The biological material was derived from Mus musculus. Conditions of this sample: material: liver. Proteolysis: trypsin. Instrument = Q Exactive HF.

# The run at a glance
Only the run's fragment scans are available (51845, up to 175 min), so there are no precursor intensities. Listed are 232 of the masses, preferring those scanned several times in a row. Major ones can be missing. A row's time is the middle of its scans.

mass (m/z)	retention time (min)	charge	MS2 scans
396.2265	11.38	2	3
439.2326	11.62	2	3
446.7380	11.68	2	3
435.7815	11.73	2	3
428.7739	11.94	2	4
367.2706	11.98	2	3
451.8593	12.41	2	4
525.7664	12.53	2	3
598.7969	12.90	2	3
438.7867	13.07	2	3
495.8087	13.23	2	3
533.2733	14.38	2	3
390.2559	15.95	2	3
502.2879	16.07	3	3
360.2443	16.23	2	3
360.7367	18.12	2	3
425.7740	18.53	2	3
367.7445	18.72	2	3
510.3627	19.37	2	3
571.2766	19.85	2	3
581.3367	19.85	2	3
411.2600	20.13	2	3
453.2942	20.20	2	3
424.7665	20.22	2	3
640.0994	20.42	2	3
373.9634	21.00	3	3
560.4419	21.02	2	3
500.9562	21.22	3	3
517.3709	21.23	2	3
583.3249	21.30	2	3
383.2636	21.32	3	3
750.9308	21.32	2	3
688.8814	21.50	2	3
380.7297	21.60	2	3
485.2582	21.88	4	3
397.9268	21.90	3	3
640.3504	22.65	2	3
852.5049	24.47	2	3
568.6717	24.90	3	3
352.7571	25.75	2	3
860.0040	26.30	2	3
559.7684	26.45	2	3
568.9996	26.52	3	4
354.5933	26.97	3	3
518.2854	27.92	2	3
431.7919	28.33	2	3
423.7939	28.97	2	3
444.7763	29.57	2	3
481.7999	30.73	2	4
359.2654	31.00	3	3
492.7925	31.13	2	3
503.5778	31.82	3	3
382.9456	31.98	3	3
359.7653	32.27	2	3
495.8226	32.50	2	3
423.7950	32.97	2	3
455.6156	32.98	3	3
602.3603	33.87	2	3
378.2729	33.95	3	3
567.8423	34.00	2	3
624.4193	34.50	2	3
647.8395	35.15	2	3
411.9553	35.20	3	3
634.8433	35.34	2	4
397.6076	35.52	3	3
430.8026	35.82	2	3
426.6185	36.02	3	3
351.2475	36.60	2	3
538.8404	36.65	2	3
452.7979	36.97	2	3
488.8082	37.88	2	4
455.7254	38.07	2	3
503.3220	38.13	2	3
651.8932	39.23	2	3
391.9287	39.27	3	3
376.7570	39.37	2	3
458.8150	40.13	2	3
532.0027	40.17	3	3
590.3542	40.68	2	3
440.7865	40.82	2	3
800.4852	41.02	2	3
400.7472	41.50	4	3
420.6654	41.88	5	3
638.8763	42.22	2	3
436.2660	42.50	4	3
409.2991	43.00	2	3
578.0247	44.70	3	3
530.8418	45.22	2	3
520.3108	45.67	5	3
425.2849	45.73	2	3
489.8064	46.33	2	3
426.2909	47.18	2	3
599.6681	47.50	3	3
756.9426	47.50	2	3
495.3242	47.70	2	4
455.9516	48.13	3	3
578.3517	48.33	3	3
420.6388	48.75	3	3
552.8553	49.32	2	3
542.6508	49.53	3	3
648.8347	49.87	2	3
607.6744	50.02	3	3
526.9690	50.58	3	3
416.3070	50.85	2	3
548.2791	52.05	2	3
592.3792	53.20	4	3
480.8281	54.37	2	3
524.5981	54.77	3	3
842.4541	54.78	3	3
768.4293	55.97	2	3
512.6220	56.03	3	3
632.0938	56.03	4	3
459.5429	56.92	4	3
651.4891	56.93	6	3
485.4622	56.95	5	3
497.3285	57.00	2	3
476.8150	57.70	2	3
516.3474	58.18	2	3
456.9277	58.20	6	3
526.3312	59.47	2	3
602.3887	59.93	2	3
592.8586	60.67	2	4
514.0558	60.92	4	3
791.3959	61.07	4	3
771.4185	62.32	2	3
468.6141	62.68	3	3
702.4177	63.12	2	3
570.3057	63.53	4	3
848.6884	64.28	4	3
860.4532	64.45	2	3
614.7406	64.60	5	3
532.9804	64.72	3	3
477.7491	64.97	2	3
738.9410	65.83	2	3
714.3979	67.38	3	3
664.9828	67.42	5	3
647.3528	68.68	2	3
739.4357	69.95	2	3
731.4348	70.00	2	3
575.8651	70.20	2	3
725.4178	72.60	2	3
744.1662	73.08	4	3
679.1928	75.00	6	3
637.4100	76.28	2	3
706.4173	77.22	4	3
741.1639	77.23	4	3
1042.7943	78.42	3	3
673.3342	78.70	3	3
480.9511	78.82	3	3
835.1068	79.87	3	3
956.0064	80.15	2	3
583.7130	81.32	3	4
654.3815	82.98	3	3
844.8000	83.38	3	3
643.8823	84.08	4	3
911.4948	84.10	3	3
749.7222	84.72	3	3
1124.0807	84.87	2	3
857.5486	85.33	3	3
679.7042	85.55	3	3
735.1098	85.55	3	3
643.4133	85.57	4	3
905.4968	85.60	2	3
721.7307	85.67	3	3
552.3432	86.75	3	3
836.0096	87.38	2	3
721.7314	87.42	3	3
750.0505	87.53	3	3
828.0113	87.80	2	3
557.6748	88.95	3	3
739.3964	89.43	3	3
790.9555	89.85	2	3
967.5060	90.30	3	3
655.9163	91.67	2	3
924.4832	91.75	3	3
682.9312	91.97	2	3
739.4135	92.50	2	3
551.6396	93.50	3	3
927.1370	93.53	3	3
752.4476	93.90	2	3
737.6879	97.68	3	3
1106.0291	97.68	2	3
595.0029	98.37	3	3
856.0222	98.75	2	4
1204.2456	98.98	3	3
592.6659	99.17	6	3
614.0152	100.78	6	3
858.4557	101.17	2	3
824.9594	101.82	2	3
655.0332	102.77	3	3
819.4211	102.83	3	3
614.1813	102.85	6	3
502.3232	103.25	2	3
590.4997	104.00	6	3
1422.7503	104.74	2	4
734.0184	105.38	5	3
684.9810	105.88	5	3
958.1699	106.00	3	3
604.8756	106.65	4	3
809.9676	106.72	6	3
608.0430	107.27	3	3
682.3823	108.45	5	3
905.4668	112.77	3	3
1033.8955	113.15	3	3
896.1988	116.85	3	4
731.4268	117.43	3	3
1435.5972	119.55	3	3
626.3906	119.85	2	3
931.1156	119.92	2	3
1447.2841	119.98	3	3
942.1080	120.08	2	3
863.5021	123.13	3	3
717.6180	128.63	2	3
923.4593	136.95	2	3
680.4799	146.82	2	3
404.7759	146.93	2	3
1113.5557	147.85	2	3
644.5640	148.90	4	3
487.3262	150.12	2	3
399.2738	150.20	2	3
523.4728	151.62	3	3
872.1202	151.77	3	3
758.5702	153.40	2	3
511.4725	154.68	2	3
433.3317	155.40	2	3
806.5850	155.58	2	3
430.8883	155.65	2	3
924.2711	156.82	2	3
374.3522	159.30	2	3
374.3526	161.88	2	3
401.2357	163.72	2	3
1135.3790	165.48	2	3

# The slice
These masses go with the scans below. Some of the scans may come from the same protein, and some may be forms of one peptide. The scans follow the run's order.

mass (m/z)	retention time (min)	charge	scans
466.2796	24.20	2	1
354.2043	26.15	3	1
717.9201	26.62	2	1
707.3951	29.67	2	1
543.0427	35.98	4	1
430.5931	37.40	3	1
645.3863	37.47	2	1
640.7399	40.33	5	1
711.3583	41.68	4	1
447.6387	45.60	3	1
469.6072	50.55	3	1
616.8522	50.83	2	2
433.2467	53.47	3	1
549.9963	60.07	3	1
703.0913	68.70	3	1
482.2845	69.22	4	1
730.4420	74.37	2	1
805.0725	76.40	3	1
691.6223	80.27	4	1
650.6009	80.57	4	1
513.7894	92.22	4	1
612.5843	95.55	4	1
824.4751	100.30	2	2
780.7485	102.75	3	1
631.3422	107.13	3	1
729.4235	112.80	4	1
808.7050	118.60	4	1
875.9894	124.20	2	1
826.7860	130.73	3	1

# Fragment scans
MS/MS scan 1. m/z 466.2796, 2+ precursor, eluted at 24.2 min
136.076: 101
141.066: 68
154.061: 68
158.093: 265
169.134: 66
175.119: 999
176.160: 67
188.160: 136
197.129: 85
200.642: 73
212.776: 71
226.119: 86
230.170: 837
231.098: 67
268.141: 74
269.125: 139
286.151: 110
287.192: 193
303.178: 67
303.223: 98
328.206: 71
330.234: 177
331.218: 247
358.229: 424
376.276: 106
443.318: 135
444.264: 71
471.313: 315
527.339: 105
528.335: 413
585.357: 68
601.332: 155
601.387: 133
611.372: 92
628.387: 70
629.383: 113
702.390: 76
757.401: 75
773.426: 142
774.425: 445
Peak labels: 175.119 y1 +R; 303.178 y2 +Q; 287.192 b1 +[TMT6plex]-G; 358.229 b2 +A; 471.313 b3 +L; 528.335 b4 +G; 629.383 b5 +T; 158.093 y1-NH3; 286.151 y2-NH3; 611.372 b5-H2O; 330.234 a2; 443.318 a3; 601.387 a5; 230.170 intact tag
First choice: [TMT6plex]-GALGTQR - very strong, 99%
Protein: Aldo-keto reductase family 1 member C13 (Akr1c13, Q8VC28) (or a close relative)

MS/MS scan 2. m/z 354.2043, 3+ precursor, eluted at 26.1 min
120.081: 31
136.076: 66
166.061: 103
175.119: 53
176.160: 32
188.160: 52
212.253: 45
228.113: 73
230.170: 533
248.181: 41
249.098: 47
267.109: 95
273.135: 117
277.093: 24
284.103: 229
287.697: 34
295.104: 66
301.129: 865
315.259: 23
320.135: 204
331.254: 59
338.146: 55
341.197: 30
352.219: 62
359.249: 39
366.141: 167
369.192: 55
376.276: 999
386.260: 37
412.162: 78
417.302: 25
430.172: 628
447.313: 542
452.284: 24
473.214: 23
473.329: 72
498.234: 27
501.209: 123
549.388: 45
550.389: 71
Peak labels: 376.276 y1 +K[TMT6plex]; 447.313 y2 +A; 301.129 b2 +YH; 430.172 b3 +E; 501.209 b4 +A; 359.249 y1-NH3; 412.162 b3-H2O; 273.135 a2; 473.214 a4; 249.098 internal-HE-H2O; 267.109 internal-HE; 320.135 internal-HEA-H2O; 338.146 internal-HEA; 136.076 Imm-Y; 230.170 intact tag
First choice: YHEALAK[TMT6plex] - very strong, 98%
Protein: Superoxide dismutase [Mn], mitochondrial (Sod2, P09671)

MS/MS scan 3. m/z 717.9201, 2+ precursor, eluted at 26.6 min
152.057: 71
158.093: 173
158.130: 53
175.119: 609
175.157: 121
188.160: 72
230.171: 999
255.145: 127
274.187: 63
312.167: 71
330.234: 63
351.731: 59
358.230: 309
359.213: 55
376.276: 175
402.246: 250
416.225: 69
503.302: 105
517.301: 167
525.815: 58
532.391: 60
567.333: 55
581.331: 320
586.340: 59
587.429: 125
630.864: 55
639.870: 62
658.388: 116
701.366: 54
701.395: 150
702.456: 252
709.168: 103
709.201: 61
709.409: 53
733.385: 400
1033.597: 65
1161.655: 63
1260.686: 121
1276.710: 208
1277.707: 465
Peak labels: 175.119 y1 +R; 274.187 y2 +V; 402.246 y3 +Q; 733.385 y6 +TTE; 587.429 b1 +[TMT6plex]-K[TMT6plex]; 702.456 b2 +D; 1033.597 b5 +TTE; 517.301 b5 2+; 1161.655 b6 +Q; 581.331 b6 2+; 630.864 b7 2+ +V; 158.093 y1-NH3; 709.409 precursor-NH3 2+; 230.171 intact tag
First choice: [TMT6plex]-K[TMT6plex]DTTEQVR - very strong, 98%
Protein: Ataxin-2 (Atxn2, O70305)

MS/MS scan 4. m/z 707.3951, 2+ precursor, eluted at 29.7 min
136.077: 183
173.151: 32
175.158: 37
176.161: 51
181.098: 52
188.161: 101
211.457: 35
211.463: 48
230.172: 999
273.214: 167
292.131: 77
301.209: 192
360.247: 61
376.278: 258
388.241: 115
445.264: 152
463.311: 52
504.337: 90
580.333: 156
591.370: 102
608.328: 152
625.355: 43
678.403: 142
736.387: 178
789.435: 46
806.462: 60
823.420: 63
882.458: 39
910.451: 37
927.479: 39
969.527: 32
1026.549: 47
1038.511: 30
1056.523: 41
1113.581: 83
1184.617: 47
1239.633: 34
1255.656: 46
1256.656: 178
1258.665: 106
Peak labels: 376.278 y1 +K[TMT6plex]; 504.337 y2 +Q; 591.370 y3 +S; 678.403 y4 +S; 806.462 y5 +Q; 969.527 y6 +Y; 1026.549 y7 +G; 1113.581 y8 +S; 301.209 b1 +[TMT6plex]-A; 388.241 b2 +S; 445.264 b3 +G; 608.328 b4 +Y; 736.387 b5 +Q; 823.420 b6 +S; 910.451 b7 +S; 1038.511 b8 +Q; 789.435 y5-NH3; 273.214 a1; 360.247 a2; 580.333 a4; 882.458 a7; 292.131 internal-YQ; 136.077 Imm-Y; 230.172 intact tag
First choice: [TMT6plex]-ASGYQSSQK[TMT6plex] - strong, 90%
Protein: Hepatoma-derived growth factor (Hdgf, P51859)

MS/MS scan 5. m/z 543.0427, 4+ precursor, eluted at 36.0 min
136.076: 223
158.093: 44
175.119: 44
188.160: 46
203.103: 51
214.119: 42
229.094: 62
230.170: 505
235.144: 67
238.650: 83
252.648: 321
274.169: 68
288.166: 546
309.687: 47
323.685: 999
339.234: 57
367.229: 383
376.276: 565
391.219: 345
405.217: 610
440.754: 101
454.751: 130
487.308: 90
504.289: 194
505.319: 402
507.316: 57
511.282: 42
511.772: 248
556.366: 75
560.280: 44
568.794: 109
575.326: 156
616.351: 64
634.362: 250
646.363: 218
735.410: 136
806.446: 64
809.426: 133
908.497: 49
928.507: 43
Peak labels: 376.276 y1 +K[TMT6plex]; 505.319 y2 +E; 634.362 y3 +E; 735.410 y4 +T; 806.446 y5 +A; 367.229 b1 +[TMT6plex]-H; 504.289 b2 +H; 252.648 b2 2+; 575.326 b3 +A; 288.166 b3 2+; 646.363 b4 +A; 323.685 b4 2+; 809.426 b5 +Y; 405.217 b5 2+; 908.497 b6 +V; 454.751 b6 2+; 511.772 b7 2+ +N; 568.794 b8 2+ +N; 487.308 y2-H2O; 616.351 y3-H2O; 560.280 b8-NH3 2+; 339.234 a1; 214.119 internal-VN; 229.094 internal-NN; 136.076 Imm-Y; 230.170 intact tag
First choice: [TMT6plex]-HHAAYVNNLNATEEK[TMT6plex] - very strong, 99%
Protein: Superoxide dismutase [Mn], mitochondrial (Sod2, P09671)

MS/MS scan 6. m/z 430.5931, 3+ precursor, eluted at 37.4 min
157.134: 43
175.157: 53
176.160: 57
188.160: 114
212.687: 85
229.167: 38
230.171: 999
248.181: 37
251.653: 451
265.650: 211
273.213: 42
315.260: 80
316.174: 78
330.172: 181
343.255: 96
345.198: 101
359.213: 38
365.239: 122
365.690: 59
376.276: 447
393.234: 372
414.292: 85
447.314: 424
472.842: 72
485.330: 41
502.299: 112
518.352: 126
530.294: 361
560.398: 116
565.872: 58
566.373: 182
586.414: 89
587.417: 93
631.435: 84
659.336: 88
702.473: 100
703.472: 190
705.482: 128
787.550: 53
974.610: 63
Relative to scan 2, the neutral mass is about 229.17 Da heavier. The peaks in common include scan 2's y1 and y2. Moved by the same mass: that scan's b2 to 530.294, b3 to 659.336.
Peak labels: 376.276 y1 +K[TMT6plex]; 447.314 y2 +A; 560.398 y3 +L; 631.435 y4 +A; 393.234 b1 +[TMT6plex]-Y; 530.294 b2 +H; 265.650 b2 2+; 659.336 b3 +E; 330.172 b3 2+; 365.690 b4 2+ +A; 365.239 a1; 502.299 a2; 230.171 intact tag
First choice: [TMT6plex]-YHEALAK[TMT6plex] - very strong, 99%
Protein: Superoxide dismutase [Mn], mitochondrial (Sod2, P09671)

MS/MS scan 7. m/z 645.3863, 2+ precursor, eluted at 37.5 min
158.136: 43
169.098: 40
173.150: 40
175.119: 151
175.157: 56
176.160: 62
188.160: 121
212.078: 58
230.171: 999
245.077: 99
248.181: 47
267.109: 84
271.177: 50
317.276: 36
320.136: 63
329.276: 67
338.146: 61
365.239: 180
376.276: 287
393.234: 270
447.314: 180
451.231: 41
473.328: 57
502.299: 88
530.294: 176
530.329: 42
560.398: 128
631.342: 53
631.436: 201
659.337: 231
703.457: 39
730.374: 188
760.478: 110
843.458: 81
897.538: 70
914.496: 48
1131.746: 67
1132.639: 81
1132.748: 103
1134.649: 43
Same neutral mass as scan 6, at another charge and at about the same time. The peaks in common include that scan's b1, b2, b3, y1, y2, y3 and y4.
Peak labels: 376.276 y1 +K[TMT6plex]; 447.314 y2 +A; 560.398 y3 +L; 631.436 y4 +A; 760.478 y5 +E; 897.538 y6 +H; 393.234 b1 +[TMT6plex]-Y; 530.294 b2 +H; 659.337 b3 +E; 730.374 b4 +A; 843.458 b5 +L; 914.496 b6 +A; 365.239 a1; 502.299 a2; 631.342 a3; 267.109 internal-HE; 320.136 internal-HEA-H2O; 338.146 internal-HEA; 451.231 internal-HEAL; 230.171 intact tag
First choice: [TMT6plex]-YHEALAK[TMT6plex] - very strong, 99%
Protein: Superoxide dismutase [Mn], mitochondrial (Sod2, P09671)

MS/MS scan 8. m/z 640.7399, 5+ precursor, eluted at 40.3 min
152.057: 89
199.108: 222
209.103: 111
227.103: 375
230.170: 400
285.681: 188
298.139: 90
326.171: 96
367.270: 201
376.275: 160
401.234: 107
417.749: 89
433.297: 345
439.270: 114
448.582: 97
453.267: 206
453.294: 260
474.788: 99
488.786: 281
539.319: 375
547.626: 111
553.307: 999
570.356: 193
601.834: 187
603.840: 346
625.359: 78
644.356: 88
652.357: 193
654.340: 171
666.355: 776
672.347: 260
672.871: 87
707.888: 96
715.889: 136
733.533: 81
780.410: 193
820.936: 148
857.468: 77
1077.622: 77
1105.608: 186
Peak labels: 376.275 y1 +K[TMT6plex]; 733.533 y2 +K[TMT6plex]; 367.270 y2 2+; 453.294 y4 2+ +GD; 1077.622 y6 +GD; 539.319 y6 2+; 603.840 y7 2+ +E; 448.582 y8 3+ +H; 707.888 y9 2+ +A; 820.936 y11 2+ +PE; 547.626 y11 3+; 417.749 b3 2+ +[TMT6plex]-K[TMT6plex]SC[Carbamidomethyl]; 453.267 b4 2+ +A; 488.786 b5 2+ +A; 1105.608 b6 +E; 553.307 b6 2+; 601.834 b7 2+ +P; 666.355 b8 2+ +E; 715.889 b9 2+ +V; 780.410 b10 2+ +E; 199.108 internal-EP-CO; 209.103 internal-AH; 227.103 internal-EP; 298.139 internal-AEP; 326.171 internal-PEV; 230.170 intact tag
First choice: [TMT6plex]-K[TMT6plex]SC[Carbamidomethyl]AAEPEVEPEAHEGDGDK[TMT6plex]K[TMT6plex] - very strong, 99%
Protein: Hepatoma-derived growth factor (Hdgf, P51859)

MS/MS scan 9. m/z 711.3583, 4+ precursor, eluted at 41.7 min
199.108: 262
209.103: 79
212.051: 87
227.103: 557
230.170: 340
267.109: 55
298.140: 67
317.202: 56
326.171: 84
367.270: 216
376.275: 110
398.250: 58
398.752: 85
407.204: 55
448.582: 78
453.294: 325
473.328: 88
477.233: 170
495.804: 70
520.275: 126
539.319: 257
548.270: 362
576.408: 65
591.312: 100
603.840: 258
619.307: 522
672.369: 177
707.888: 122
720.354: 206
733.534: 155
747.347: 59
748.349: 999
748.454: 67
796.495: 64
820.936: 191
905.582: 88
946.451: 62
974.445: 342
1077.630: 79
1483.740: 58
Against scan 8, the neutral mass is about 357.26 Da lighter. Shared peaks include that scan's y2 2+, y4 2+, y6, y6 2+, y7 2+, y8 3+, y9 2+ and y11 2+. Shifted by that mass: that scan's b6 to 748.349 (b5 here).
Peak labels: 376.275 y1 +K[TMT6plex]; 733.534 y2 +K[TMT6plex]; 367.270 y2 2+; 905.582 y4 +GD; 453.294 y4 2+; 1077.630 y6 +GD; 539.319 y6 2+; 603.840 y7 2+ +E; 672.369 y8 2+ +H; 448.582 y8 3+; 707.888 y9 2+ +A; 820.936 y11 2+ +PE; 317.202 b1 +[TMT6plex]-S; 477.233 b2 +C[Carbamidomethyl]; 548.270 b3 +A; 619.307 b4 +A; 748.349 b5 +E; 974.445 b7 +PE; 520.275 a3; 591.312 a4; 720.354 a5; 946.451 a7; 199.108 internal-EP-CO; 209.103 internal-AH; 227.103 internal-EP; 267.109 internal-HE; 298.140 internal-AEP; 326.171 internal-PEV; 230.170 intact tag
First choice: [TMT6plex]-SC[Carbamidomethyl]AAEPEVEPEAHEGDGDK[TMT6plex]K[TMT6plex] - very strong, 99%
Protein: Hepatoma-derived growth factor (Hdgf, P51859)

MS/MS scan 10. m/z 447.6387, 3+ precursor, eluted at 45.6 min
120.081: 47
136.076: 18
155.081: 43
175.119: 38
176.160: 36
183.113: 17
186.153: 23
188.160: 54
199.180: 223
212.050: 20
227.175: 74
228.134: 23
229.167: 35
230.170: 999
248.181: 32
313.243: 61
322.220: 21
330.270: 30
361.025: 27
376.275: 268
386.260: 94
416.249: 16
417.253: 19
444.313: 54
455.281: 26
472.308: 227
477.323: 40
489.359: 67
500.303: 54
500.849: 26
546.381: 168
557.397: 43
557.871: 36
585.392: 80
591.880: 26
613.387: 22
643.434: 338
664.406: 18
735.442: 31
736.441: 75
Peak labels: 376.275 y1 +K[TMT6plex]; 489.359 y2 +L; 546.381 y3 +G; 643.434 y4 +P; 322.220 y4 2+; 500.849 y5 2+ +K[TMT6plex]; 557.871 y6 2+ +N; 227.175 b2 +IL; 199.180 a2; 585.392 internal-LNK[TMT6plex]; 230.170 intact tag
First choice: ILNK[TMT6plex]PGLK[TMT6plex] - very strong, 99%
Protein: Aldo-keto reductase family 1 member C13 (Akr1c13, Q8VC28) (or a close relative)

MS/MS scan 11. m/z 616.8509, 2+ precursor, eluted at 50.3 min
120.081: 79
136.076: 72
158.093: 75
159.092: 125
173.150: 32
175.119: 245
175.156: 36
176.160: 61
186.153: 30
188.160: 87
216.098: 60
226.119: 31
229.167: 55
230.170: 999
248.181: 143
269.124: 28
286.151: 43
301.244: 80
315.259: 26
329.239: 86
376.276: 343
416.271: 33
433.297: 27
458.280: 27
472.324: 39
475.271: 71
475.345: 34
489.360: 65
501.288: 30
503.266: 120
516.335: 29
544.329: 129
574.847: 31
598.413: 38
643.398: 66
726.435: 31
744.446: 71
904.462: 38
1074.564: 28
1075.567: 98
Peak labels: 175.119 y1 +R; 904.462 y7; 329.239 b1 +[TMT6plex]-V; 416.271 b2 +S; 544.329 b3 +Q; 643.398 b4 +V; 744.446 b5 +T; 158.093 y1-NH3; 286.151 y2-NH3; 726.435 b5-H2O; 301.244 a1; 516.335 a3; 159.092 Imm-W; 230.170 intact tag
First choice: [TMT6plex]-VSQVTWQR - very strong, 99%
Protein: Nectin-2 (Nectin2, P32507)

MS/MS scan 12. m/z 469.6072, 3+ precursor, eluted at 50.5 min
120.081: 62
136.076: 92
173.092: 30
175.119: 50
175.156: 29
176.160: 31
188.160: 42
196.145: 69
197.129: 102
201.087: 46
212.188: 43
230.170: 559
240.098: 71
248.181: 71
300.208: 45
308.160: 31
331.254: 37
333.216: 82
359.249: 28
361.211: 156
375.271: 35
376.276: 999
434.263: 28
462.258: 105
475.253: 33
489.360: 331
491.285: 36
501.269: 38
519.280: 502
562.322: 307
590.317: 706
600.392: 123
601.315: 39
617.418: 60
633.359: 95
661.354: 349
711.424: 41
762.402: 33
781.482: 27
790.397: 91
Peak labels: 376.276 y1 +K[TMT6plex]; 489.360 y2 +I; 617.418 y3 +Q; 361.211 b1 +[TMT6plex]-M; 462.258 b2 +T; 519.280 b3 +G; 590.317 b4 +A; 661.354 b5 +A; 790.397 b6 +E; 359.249 y1-NH3; 600.392 y3-NH3; 501.269 b3-H2O; 333.216 a1; 434.263 a2; 491.285 a3; 562.322 a4; 633.359 a5; 762.402 a6; 173.092 internal-AE-CO; 201.087 internal-AE; 230.170 intact tag
First choice: [TMT6plex]-MTGAAEQIK[TMT6plex] - very strong, 99%
Protein: Translationally-controlled tumor protein (Tpt1, P63028)

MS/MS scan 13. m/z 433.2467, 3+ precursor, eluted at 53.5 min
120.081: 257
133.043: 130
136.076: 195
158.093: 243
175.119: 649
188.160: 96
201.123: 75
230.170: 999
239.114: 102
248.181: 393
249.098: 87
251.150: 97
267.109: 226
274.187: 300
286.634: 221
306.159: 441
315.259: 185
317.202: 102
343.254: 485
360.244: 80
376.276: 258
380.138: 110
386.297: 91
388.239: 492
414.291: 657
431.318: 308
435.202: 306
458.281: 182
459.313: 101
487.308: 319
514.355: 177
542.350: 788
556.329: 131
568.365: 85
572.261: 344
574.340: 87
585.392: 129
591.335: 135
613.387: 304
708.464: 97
Peak labels: 175.119 y1 +R; 306.159 y2 +M; 435.202 y3 +E; 572.261 y4 +H; 286.634 y4 2+; 343.254 b1 +[TMT6plex]-L; 414.291 b2 +A; 542.350 b3 +Q; 613.387 b4 +A; 158.093 y1-NH3; 708.464 b5-H2O; 315.259 a1; 386.297 a2; 514.355 a3; 585.392 a4; 239.114 internal-HE-CO; 249.098 internal-HE-H2O; 251.150 internal-LH; 267.109 internal-HE; 230.170 intact tag
First choice: [TMT6plex]-LAQALHEMR - very strong, 99%
Protein: Lamin-B1 (Lmnb1, P14733)

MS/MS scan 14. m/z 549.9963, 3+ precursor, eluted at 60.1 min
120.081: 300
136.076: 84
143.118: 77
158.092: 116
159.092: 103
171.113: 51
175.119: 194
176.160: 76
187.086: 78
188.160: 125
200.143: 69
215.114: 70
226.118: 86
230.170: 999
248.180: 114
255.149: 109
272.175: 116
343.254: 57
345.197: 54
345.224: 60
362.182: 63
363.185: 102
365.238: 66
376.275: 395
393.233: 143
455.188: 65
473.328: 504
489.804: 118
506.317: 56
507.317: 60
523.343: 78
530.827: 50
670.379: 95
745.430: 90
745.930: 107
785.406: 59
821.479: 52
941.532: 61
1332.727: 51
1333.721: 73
Peak labels: 376.275 y1 +K[TMT6plex]; 507.317 y2 +M; 670.379 y3 +Y; 785.406 y4 +D; 393.233 b1 +[TMT6plex]-Y; 506.317 b2 +I; 489.804 b4 2+ +K[TMT6plex]D; 365.238 a1; 136.076 Imm-Y; 230.170 intact tag
First choice: [TMT6plex]-YIK[TMT6plex]DYMK[TMT6plex] - very strong, 99%
Protein: Translationally-controlled tumor protein (Tpt1, P63028)

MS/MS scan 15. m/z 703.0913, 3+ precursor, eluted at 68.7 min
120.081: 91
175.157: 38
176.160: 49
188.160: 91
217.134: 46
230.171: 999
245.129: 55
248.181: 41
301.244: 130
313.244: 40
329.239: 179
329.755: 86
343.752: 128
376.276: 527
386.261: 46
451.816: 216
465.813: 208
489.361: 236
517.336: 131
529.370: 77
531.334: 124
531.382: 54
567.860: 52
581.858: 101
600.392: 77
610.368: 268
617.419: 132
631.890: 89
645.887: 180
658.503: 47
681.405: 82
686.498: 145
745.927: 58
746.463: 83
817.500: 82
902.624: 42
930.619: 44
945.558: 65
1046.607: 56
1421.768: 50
Compared with scan 12, the neutral mass is about 700.45 Da heavier. Recurring here: scan 12's y1, y2 and y3.
Peak labels: 376.276 y1 +K[TMT6plex]; 489.361 y2 +I; 617.419 y3 +Q; 746.463 y4 +E; 817.500 y5 +A; 945.558 y7 +GA; 1046.607 y8 +T; 1421.768 y11 +PFM; 329.239 b1 +[TMT6plex]-V; 686.498 b2 +K[TMT6plex]; 343.752 b2 2+; 930.619 b4 +PF; 465.813 b4 2+; 531.334 b5 2+ +M; 581.858 b6 2+ +T; 610.368 b7 2+ +G; 645.887 b8 2+ +A; 681.405 b9 2+ +A; 745.927 b10 2+ +E; 600.392 y3-NH3; 301.244 a1; 658.503 a2; 902.624 a4; 217.134 internal-PF-CO; 245.129 internal-PF; 120.081 Imm-F; 230.171 intact tag
First choice: [TMT6plex]-VK[TMT6plex]PFMTGAAEQIK[TMT6plex] - very strong, 99%
Protein: Translationally-controlled tumor protein (Tpt1, P63028)

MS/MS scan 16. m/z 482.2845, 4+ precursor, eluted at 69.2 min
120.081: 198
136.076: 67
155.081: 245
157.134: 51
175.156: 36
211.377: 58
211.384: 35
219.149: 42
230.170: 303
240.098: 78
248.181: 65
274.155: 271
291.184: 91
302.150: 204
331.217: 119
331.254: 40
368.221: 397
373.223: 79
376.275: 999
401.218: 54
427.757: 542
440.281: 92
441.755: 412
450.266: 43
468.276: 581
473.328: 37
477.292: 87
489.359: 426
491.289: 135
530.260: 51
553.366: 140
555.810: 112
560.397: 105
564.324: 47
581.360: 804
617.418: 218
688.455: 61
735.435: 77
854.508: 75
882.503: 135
Peak labels: 376.275 y1 +K[TMT6plex]; 489.359 y2 +L; 560.397 y3 +A; 617.418 y4 +G; 688.455 y5 +A; 331.217 b1 +[TMT6plex]-T; 468.276 b2 +H; 581.360 b3 +L; 291.184 b3 2+; 735.435 b5 +PG; 368.221 b5 2+; 882.503 b6 +F; 441.755 b6 2+; 491.289 b7 2+ +V; 555.810 b8 2+ +E; 450.266 b2-H2O; 440.281 a2; 553.366 a3; 854.508 a6; 155.081 internal-PG; 302.150 internal-PGF; 401.218 internal-PGFV; 530.260 internal-PGFVE; 120.081 Imm-F; 230.170 intact tag
First choice: [TMT6plex]-THLPGFVEQAGALK[TMT6plex] - very strong, 99%
Protein: Peroxiredoxin-5, mitochondrial (Prdx5, P99029)

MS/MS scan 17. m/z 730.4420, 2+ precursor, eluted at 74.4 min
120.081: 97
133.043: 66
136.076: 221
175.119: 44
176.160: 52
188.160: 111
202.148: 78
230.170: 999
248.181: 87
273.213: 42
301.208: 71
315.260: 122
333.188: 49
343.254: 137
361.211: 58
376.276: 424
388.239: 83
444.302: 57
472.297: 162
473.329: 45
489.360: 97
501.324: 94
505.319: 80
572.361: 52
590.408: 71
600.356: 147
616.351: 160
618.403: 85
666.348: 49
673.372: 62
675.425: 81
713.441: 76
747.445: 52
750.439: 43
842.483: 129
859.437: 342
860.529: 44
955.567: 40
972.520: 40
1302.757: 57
Peak labels: 376.276 y1 +K[TMT6plex]; 505.319 y2 +E; 618.403 y3 +L; 747.445 y4 +E; 860.529 y5 +L; 343.254 b1 +[TMT6plex]-L; 472.297 b2 +E; 600.356 b3 +Q; 713.441 b4 +L; 842.483 b5 +E; 955.567 b6 +L; 315.260 a1; 444.302 a2; 572.361 a3; 230.170 intact tag
First choice: [TMT6plex]-LEQLELEK[TMT6plex] - very strong, 99%
Protein: Protein FAM107B (Fam107b, Q3TGF2)

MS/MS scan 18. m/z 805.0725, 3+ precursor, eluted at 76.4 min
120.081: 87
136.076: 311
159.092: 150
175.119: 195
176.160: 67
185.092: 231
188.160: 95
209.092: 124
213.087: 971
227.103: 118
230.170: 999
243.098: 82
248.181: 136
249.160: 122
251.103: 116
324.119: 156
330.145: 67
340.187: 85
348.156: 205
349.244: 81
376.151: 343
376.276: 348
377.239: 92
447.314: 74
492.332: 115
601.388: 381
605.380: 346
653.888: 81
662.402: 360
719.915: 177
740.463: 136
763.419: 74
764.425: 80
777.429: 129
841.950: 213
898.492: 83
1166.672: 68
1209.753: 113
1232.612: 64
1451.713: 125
Peak labels: 376.276 y1 +K[TMT6plex]; 601.388 y3 +PQ; 492.332 y6 2+ +LIR; 1209.753 y8 +PE; 605.380 y8 2+; 662.402 y9 2+ +N; 719.915 y10 2+ +D; 777.429 y11 2+ +D; 841.950 y12 2+ +E; 898.492 y13 2+ +I; 243.098 b2 +[Acetyl]-AE; 740.463 y4-NH3; 653.888 y9-NH3 2+; 340.187 internal-PEL; 376.151 internal-PDY; 136.076 Imm-Y; 230.170 intact tag
First choice: [Acetyl]-AEPDYIEDDNPELIRPQK[TMT6plex] - very strong, 99%
Protein: Protein FAM107B (Fam107b, Q3TGF2)

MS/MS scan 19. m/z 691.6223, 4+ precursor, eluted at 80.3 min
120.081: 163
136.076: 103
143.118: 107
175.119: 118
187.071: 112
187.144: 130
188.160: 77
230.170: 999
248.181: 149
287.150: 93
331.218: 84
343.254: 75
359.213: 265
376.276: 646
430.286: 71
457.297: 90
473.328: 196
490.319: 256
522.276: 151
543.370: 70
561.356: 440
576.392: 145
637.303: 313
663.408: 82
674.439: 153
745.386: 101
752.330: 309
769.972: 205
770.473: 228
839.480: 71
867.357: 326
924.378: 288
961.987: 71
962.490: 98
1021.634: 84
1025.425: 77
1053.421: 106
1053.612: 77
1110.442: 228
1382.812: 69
Peak labels: nothing assigned
First choice: no confident match

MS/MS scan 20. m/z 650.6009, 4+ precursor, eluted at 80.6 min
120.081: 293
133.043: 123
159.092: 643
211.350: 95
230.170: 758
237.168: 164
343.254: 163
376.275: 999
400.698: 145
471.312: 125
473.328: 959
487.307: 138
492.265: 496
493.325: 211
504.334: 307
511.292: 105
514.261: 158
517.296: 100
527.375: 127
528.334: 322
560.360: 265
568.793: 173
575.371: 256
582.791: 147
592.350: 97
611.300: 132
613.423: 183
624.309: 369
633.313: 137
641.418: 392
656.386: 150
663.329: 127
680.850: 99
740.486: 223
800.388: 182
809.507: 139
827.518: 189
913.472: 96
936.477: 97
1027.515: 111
Peak labels: 376.275 y1 +K[TMT6plex]; 473.328 y2 +P; 237.168 y2 2+; 560.360 y3 +S; 492.265 b2 +[TMT6plex]-FN[Deamidated]; 663.329 b5 +GGG; 800.388 b6 +H; 400.698 b6 2+; 913.472 b7 +I; 1027.515 b8 +N; 514.261 b8 2+; 582.791 b9 2+ +H; 633.313 b10 2+ +T; 624.309 b10-H2O 2+; 680.850 b11-H2O 2+; 120.081 Imm-F; 159.092 Imm-W; 230.170 intact tag
First choice: [TMT6plex]-FN[Deamidated]GGGHINHTIFWTNLSPK[TMT6plex] - very strong, 98%
Protein: Superoxide dismutase [Mn], mitochondrial (Sod2, P09671)

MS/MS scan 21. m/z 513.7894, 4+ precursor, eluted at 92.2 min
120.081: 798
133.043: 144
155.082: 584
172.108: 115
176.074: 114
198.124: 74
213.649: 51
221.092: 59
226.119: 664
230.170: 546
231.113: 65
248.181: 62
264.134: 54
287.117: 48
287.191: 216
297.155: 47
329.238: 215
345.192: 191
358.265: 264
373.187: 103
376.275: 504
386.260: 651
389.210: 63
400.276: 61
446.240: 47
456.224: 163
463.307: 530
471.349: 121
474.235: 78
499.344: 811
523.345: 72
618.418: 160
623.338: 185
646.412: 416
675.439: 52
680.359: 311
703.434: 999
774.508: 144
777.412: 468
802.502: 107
Peak labels: 376.275 y1 +K[TMT6plex]; 463.307 y2 +S; 623.338 y3 +C[Carbamidomethyl]; 680.359 y4 +G; 777.412 y5 +P; 389.210 y5 2+; 287.191 b1 +[TMT6plex]-G; 386.260 b2 +V; 499.344 b3 +L; 646.412 b4 +F; 703.434 b5 +G; 802.502 b6 +V; 358.265 a2; 471.349 a3; 618.418 a4; 675.439 a5; 774.508 a6; 155.082 internal-PG; 226.119 internal-PGA; 373.187 internal-PGAF; 474.235 internal-PGAFT; 120.081 Imm-F; 133.043 Imm-C(cam); 230.170 intact tag
First choice: [TMT6plex]-GVLFGVPGAFTPGC[Carbamidomethyl]SK[TMT6plex] - very strong, 99%
Protein: Peroxiredoxin-5, mitochondrial (Prdx5, P99029)

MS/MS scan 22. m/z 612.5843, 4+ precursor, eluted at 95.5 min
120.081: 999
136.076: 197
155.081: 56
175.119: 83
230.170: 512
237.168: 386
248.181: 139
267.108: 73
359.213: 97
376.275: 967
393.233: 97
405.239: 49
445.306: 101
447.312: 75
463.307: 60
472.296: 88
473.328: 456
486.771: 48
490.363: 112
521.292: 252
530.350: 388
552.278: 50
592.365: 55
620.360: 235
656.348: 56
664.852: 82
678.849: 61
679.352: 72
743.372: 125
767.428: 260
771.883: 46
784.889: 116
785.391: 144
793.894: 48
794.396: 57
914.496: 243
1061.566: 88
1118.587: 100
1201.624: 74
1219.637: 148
Peak labels: 376.275 y1 +K[TMT6plex]; 473.328 y2 +P; 237.168 y2 2+; 530.350 y3 +G; 393.233 b1 +[TMT6plex]-Y; 521.292 b2 +Q; 620.360 b3 +V; 767.428 b4 +F; 914.496 b5 +F; 1061.566 b6 +F; 1118.587 b7 +G; 1219.637 b8 +T; 678.849 b9 2+ +H; 743.372 b10 2+ +E; 793.894 b11 2+ +T; 1201.624 b8-H2O; 784.889 b11-H2O 2+; 592.365 a3; 155.081 internal-GP; 267.108 internal-HE; 120.081 Imm-F; 136.076 Imm-Y; 230.170 intact tag; 679.352 b9 2+ 13C; 785.391 b11-H2O 2+ 13C; 794.396 b11 2+ 13C
First choice: [TMT6plex]-YQVFFFGTHETAFLGPK[TMT6plex] - very strong, 99%
Protein: Hepatoma-derived growth factor (Hdgf, P51859)

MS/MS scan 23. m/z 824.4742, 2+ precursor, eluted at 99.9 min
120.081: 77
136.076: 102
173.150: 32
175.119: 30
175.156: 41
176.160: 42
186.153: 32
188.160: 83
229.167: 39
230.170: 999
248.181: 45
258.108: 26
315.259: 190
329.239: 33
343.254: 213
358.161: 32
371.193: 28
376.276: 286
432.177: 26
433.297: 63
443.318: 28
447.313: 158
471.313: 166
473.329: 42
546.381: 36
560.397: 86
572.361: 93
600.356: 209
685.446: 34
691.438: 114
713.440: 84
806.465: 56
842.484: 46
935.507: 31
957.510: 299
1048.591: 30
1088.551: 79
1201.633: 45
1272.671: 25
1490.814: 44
Peak labels: 376.276 y1 +K[TMT6plex]; 447.313 y2 +A; 560.397 y3 +L; 691.438 y4 +M; 806.465 y5 +D; 935.507 y6 +E; 1048.591 y7 +L; 343.254 b1 +[TMT6plex]-I; 471.313 b2 +Q; 600.356 b3 +E; 713.440 b4 +L; 842.484 b5 +E; 957.510 b6 +D; 1088.551 b7 +M; 1201.633 b8 +L; 1272.671 b9 +A; 315.259 a1; 443.318 a2; 572.361 a3; 685.446 a4; 258.108 internal-QE; 358.161 internal-LED; 371.193 internal-QEL; 230.170 intact tag
First choice: [TMT6plex]-IQELEDMLAK[TMT6plex] - very strong, 99%
Protein: Lamin-B1 (Lmnb1, P14733)

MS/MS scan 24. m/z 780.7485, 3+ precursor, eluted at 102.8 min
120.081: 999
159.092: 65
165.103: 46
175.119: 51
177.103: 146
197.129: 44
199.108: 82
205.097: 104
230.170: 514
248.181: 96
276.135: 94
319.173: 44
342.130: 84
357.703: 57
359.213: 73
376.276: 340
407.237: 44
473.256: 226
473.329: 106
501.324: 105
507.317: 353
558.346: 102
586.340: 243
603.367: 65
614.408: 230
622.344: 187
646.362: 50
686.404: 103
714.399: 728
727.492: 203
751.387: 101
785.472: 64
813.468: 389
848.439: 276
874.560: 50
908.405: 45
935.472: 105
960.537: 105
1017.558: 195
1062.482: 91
Peak labels: 376.276 y1 +K[TMT6plex]; 507.317 y2 +M; 622.344 y3 +D; 751.387 y4 +E; 848.439 y5 +P; 935.472 y6 +S; 359.213 b1 +[TMT6plex]-E; 473.256 b2 +N; 586.340 b3 +L; 714.399 b4 +Q; 813.468 b5 +V; 960.537 b6 +F; 1017.558 b7 +G; 558.346 a3; 686.404 a4; 785.472 a5; 177.103 internal-FG-CO; 205.097 internal-FG; 276.135 internal-FQ; 342.130 internal-PED; 120.081 Imm-F; 230.170 intact tag
First choice: [TMT6plex]-ENLQVFGFQLSPEDMK[TMT6plex] - very strong, 99%
Protein: Aldo-keto reductase family 1 member C13 (Akr1c13, Q8VC28)

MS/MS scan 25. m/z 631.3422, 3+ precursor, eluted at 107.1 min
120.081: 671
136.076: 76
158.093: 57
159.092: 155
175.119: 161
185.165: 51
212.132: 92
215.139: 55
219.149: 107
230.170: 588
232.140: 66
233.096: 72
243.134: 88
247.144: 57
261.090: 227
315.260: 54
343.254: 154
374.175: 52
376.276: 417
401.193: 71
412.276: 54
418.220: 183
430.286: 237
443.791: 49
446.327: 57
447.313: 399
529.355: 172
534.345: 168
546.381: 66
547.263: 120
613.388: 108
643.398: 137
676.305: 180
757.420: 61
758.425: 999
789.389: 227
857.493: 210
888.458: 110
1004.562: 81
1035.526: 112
Peak labels: 175.119 y1 +R; 232.140 y2 +G; 418.220 y3 +W; 547.263 y4 +E; 676.305 y5 +E; 789.389 y6 +I; 888.458 y7 +V; 1035.526 y8 +F; 343.254 b1 +[TMT6plex]-L; 430.286 b2 +S; 529.355 b3 +V; 643.398 b4 +N; 758.425 b5 +D; 857.493 b6 +V; 1004.562 b7 +F; 158.093 y1-NH3; 401.193 y3-NH3; 412.276 b2-H2O; 315.260 a1; 215.139 internal-IE-CO; 219.149 internal-VF-CO; 243.134 internal-IE; 247.144 internal-VF; 120.081 Imm-F; 159.092 Imm-W; 230.170 intact tag
First choice: [TMT6plex]-LSVNDVFVIEEWGR - very strong, 99%
Protein: Peroxiredoxin-5, mitochondrial (Prdx5, P99029)

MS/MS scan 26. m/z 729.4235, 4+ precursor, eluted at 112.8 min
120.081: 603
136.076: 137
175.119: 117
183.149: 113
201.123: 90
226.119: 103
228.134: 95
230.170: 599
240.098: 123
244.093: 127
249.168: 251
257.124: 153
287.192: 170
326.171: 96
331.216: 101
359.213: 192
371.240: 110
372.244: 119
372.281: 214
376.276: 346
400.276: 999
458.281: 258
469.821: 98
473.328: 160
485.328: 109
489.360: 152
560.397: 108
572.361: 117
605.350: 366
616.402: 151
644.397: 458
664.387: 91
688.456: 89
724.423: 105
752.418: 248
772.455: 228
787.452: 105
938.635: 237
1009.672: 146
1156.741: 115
Peak labels: 175.119 y1 +R; 371.240 y3 +PV; 938.635 y6 +PLK[TMT6plex]; 469.821 y6 2+; 1009.672 y7 +A; 1156.741 y8 +F; 287.192 b1 +[TMT6plex]-G; 400.276 b2 +L; 644.397 b4 +PF; 772.455 b5 +Q; 372.281 a2; 616.402 a4; 228.134 internal-IN; 244.093 internal-QD; 257.124 internal-ANA; 120.081 Imm-F; 230.170 intact tag
First choice: [TMT6plex]-GLPFQANAQDIINFFAPLK[TMT6plex]PVR - strong, 90%
Protein: G-rich sequence factor 1 (Grsf1, Q8C5Q4)

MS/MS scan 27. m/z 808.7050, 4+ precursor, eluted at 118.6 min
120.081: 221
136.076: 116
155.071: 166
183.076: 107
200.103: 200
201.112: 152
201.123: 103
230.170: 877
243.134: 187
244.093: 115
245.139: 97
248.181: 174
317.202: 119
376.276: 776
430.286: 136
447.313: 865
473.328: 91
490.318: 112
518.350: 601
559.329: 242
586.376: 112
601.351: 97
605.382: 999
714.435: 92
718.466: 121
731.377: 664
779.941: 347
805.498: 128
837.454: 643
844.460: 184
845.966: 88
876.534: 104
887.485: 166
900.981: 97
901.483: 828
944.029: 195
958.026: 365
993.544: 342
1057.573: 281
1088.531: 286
Peak labels: 376.276 y1 +K[TMT6plex]; 447.313 y2 +A; 518.350 y3 +A; 605.382 y4 +S; 718.466 y5 +L; 805.498 y6 +S; 876.534 y7 +A; 317.202 b1 +[TMT6plex]-S; 430.286 b2 +L; 559.329 b3 +E; 731.377 b5 +GD; 844.460 b6 +L; 1088.531 b8 +ED; 779.941 b10 2+ +LK[TMT6plex]; 837.454 b11 2+ +D; 901.483 b12 2+ +Q; 958.026 b13 2+ +I; 993.544 b14 2+ +A; 1057.573 b15 2+ +Q; 200.103 internal-AQ; 201.123 internal-SL; 243.134 internal-LE; 244.093 internal-DQ; 586.376 internal-DLK[TMT6plex]; 601.351 internal-K[TMT6plex]DQ; 714.435 internal-LK[TMT6plex]DQ; 230.170 intact tag
First choice: [TMT6plex]-SLEGDLEDLK[TMT6plex]DQIAQLEASLSAAK[TMT6plex] - very strong, 99%
Protein: Lamin-B1 (Lmnb1, P14733)

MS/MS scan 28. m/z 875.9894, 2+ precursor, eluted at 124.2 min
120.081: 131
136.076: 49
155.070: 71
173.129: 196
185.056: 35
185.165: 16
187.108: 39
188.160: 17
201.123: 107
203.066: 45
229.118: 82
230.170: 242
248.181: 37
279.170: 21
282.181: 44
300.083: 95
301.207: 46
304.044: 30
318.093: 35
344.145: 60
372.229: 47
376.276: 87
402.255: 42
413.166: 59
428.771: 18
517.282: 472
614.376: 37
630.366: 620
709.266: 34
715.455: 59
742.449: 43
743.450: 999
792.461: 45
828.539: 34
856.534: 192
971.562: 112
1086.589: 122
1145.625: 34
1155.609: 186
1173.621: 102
Peak labels: 279.170 y2 +LF; 301.207 b1 +[TMT6plex]-A; 402.255 b2 +T; 517.282 b3 +D; 630.366 b4 +L; 743.450 b5 +L; 856.534 b6 +L; 971.562 b7 +D; 1086.589 b8 +D; 1173.621 b9 +S; 1155.609 b9-H2O; 715.455 a5; 828.539 a6; 1145.625 a9; 173.129 internal-SL-CO; 185.056 internal-DS-H2O; 187.108 internal-VS; 201.123 internal-SL; 203.066 internal-DS; 229.118 internal-DL; 300.083 internal-DDS-H2O; 318.093 internal-DDS; 344.145 internal-LDD; 120.081 Imm-F; 230.170 intact tag
First choice: [TMT6plex]-ATDLLLDDSLVSLF - very strong, 99%
Protein: Peroxiredoxin-5, mitochondrial (Prdx5, P99029)

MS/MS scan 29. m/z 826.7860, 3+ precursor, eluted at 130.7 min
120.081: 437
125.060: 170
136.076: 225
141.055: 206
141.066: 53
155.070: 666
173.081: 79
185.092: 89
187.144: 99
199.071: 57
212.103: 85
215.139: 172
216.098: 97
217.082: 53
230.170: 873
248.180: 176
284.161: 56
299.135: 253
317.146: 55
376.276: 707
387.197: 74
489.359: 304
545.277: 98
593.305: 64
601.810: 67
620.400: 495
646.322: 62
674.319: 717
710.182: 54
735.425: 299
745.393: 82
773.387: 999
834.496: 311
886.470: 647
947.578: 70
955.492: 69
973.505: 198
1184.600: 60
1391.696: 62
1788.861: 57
Peak labels: 376.276 y1 +K[TMT6plex]; 489.359 y2 +I; 620.400 y3 +M; 735.425 y4 +D; 834.496 y5 +V; 947.578 y6 +I; 545.277 b3 +[TMT6plex]-DAE; 674.319 b4 +E; 773.387 b5 +V; 886.470 b6 +I; 973.505 b7 +S; 955.492 b7-H2O; 1184.600 b9-H2O; 646.322 a4; 745.393 a5; 187.144 internal-TI-CO; 199.071 internal-DT-H2O; 215.139 internal-TI; 216.098 internal-SQ; 217.082 internal-DT; 299.135 internal-SQT-H2O; 317.146 internal-SQT; 230.170 intact tag
First choice: [TMT6plex]-DAEEVISQTIDTIVDMIK[TMT6plex] - very strong, 99%
Protein: Collagen alpha-1(VI) chain (Col6a1, Q04857)

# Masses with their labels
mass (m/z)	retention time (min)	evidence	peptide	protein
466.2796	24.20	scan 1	[TMT6plex]-GALGTQR	Akr1c13 (or a close relative)
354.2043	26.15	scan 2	YHEALAK[TMT6plex]	Sod2
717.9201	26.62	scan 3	[TMT6plex]-K[TMT6plex]DTTEQVR	Atxn2
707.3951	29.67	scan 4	[TMT6plex]-ASGYQSSQK[TMT6plex]	Hdgf
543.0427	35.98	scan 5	[TMT6plex]-HHAAYVNNLNATEEK[TMT6plex]	Sod2
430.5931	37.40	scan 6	[TMT6plex]-YHEALAK[TMT6plex]	Sod2
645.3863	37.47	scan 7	[TMT6plex]-YHEALAK[TMT6plex]	Sod2
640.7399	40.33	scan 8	[TMT6plex]-K[TMT6plex]SC[Carbamidomethyl]AAEPEVEPEAHEGDGDK[TMT6plex]K[TMT6plex]	Hdgf
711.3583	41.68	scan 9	[TMT6plex]-SC[Carbamidomethyl]AAEPEVEPEAHEGDGDK[TMT6plex]K[TMT6plex]	Hdgf
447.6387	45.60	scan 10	ILNK[TMT6plex]PGLK[TMT6plex]	Akr1c13 (or a close relative)
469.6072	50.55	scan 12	[TMT6plex]-MTGAAEQIK[TMT6plex]	Tpt1
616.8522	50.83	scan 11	[TMT6plex]-VSQVTWQR	Nectin2
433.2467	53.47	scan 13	[TMT6plex]-LAQALHEMR	Lmnb1
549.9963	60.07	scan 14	[TMT6plex]-YIK[TMT6plex]DYMK[TMT6plex]	Tpt1
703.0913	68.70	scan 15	[TMT6plex]-VK[TMT6plex]PFMTGAAEQIK[TMT6plex]	Tpt1
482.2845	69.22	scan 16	[TMT6plex]-THLPGFVEQAGALK[TMT6plex]	Prdx5
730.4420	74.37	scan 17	[TMT6plex]-LEQLELEK[TMT6plex]	Fam107b
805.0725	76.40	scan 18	[Acetyl]-AEPDYIEDDNPELIRPQK[TMT6plex]	Fam107b
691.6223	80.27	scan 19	not assigned	-
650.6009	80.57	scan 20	[TMT6plex]-FN[Deamidated]GGGHINHTIFWTNLSPK[TMT6plex]	Sod2
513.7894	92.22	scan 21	[TMT6plex]-GVLFGVPGAFTPGC[Carbamidomethyl]SK[TMT6plex]	Prdx5
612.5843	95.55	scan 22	[TMT6plex]-YQVFFFGTHETAFLGPK[TMT6plex]	Hdgf
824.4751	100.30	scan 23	[TMT6plex]-IQELEDMLAK[TMT6plex]	Lmnb1
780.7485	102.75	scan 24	[TMT6plex]-ENLQVFGFQLSPEDMK[TMT6plex]	Akr1c13
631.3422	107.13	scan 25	[TMT6plex]-LSVNDVFVIEEWGR	Prdx5
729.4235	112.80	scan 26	[TMT6plex]-GLPFQANAQDIINFFAPLK[TMT6plex]PVR	Grsf1
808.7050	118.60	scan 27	[TMT6plex]-SLEGDLEDLK[TMT6plex]DQIAQLEASLSAAK[TMT6plex]	Lmnb1
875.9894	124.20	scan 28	[TMT6plex]-ATDLLLDDSLVSLF	Prdx5
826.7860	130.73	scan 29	[TMT6plex]-DAEEVISQTIDTIVDMIK[TMT6plex]	Col6a1

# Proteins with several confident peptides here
- Scans 1, 10 and 24: 3 peptides of Aldo-keto reductase family 1 member C13 (Akr1c13, Q8VC28). These scans cover residues 176-183, 217-223 and 279-294 of its 323 residues. 2 of the peptides could also come from a close relative.
- Scans 2, 5, 6, 7 and 20: 3 peptides of Superoxide dismutase [Mn], mitochondrial (Sod2, P09671). These scans cover residues 54-75 and 90-108 of its 222 residues.
- Scans 4, 8, 9 and 22: 4 peptides of Hepatoma-derived growth factor (Hdgf, P51859). These scans cover residues 45-61 and 97-126 of its 237 residues.
- Scans 12, 14 and 15: 3 peptides of Translationally-controlled tumor protein (Tpt1, P63028). These scans cover residues 91-97 and 111-123 of its 172 residues.
- Scans 13, 23 and 27: 3 peptides of Lamin-B1 (Lmnb1, P14733). These scans cover residues 159-182, 243-251 and 322-331 of its 588 residues.
- Scans 16, 21, 25 and 28: 4 peptides of Peroxiredoxin-5, mitochondrial (Prdx5, P99029). These scans cover residues 83-112, 122-135 and 156-169 of its 210 residues.
- Scans 17 and 18: 2 peptides of Protein FAM107B (Fam107b, Q3TGF2). These scans cover residues 2-19 and 91-98 of its 131 residues.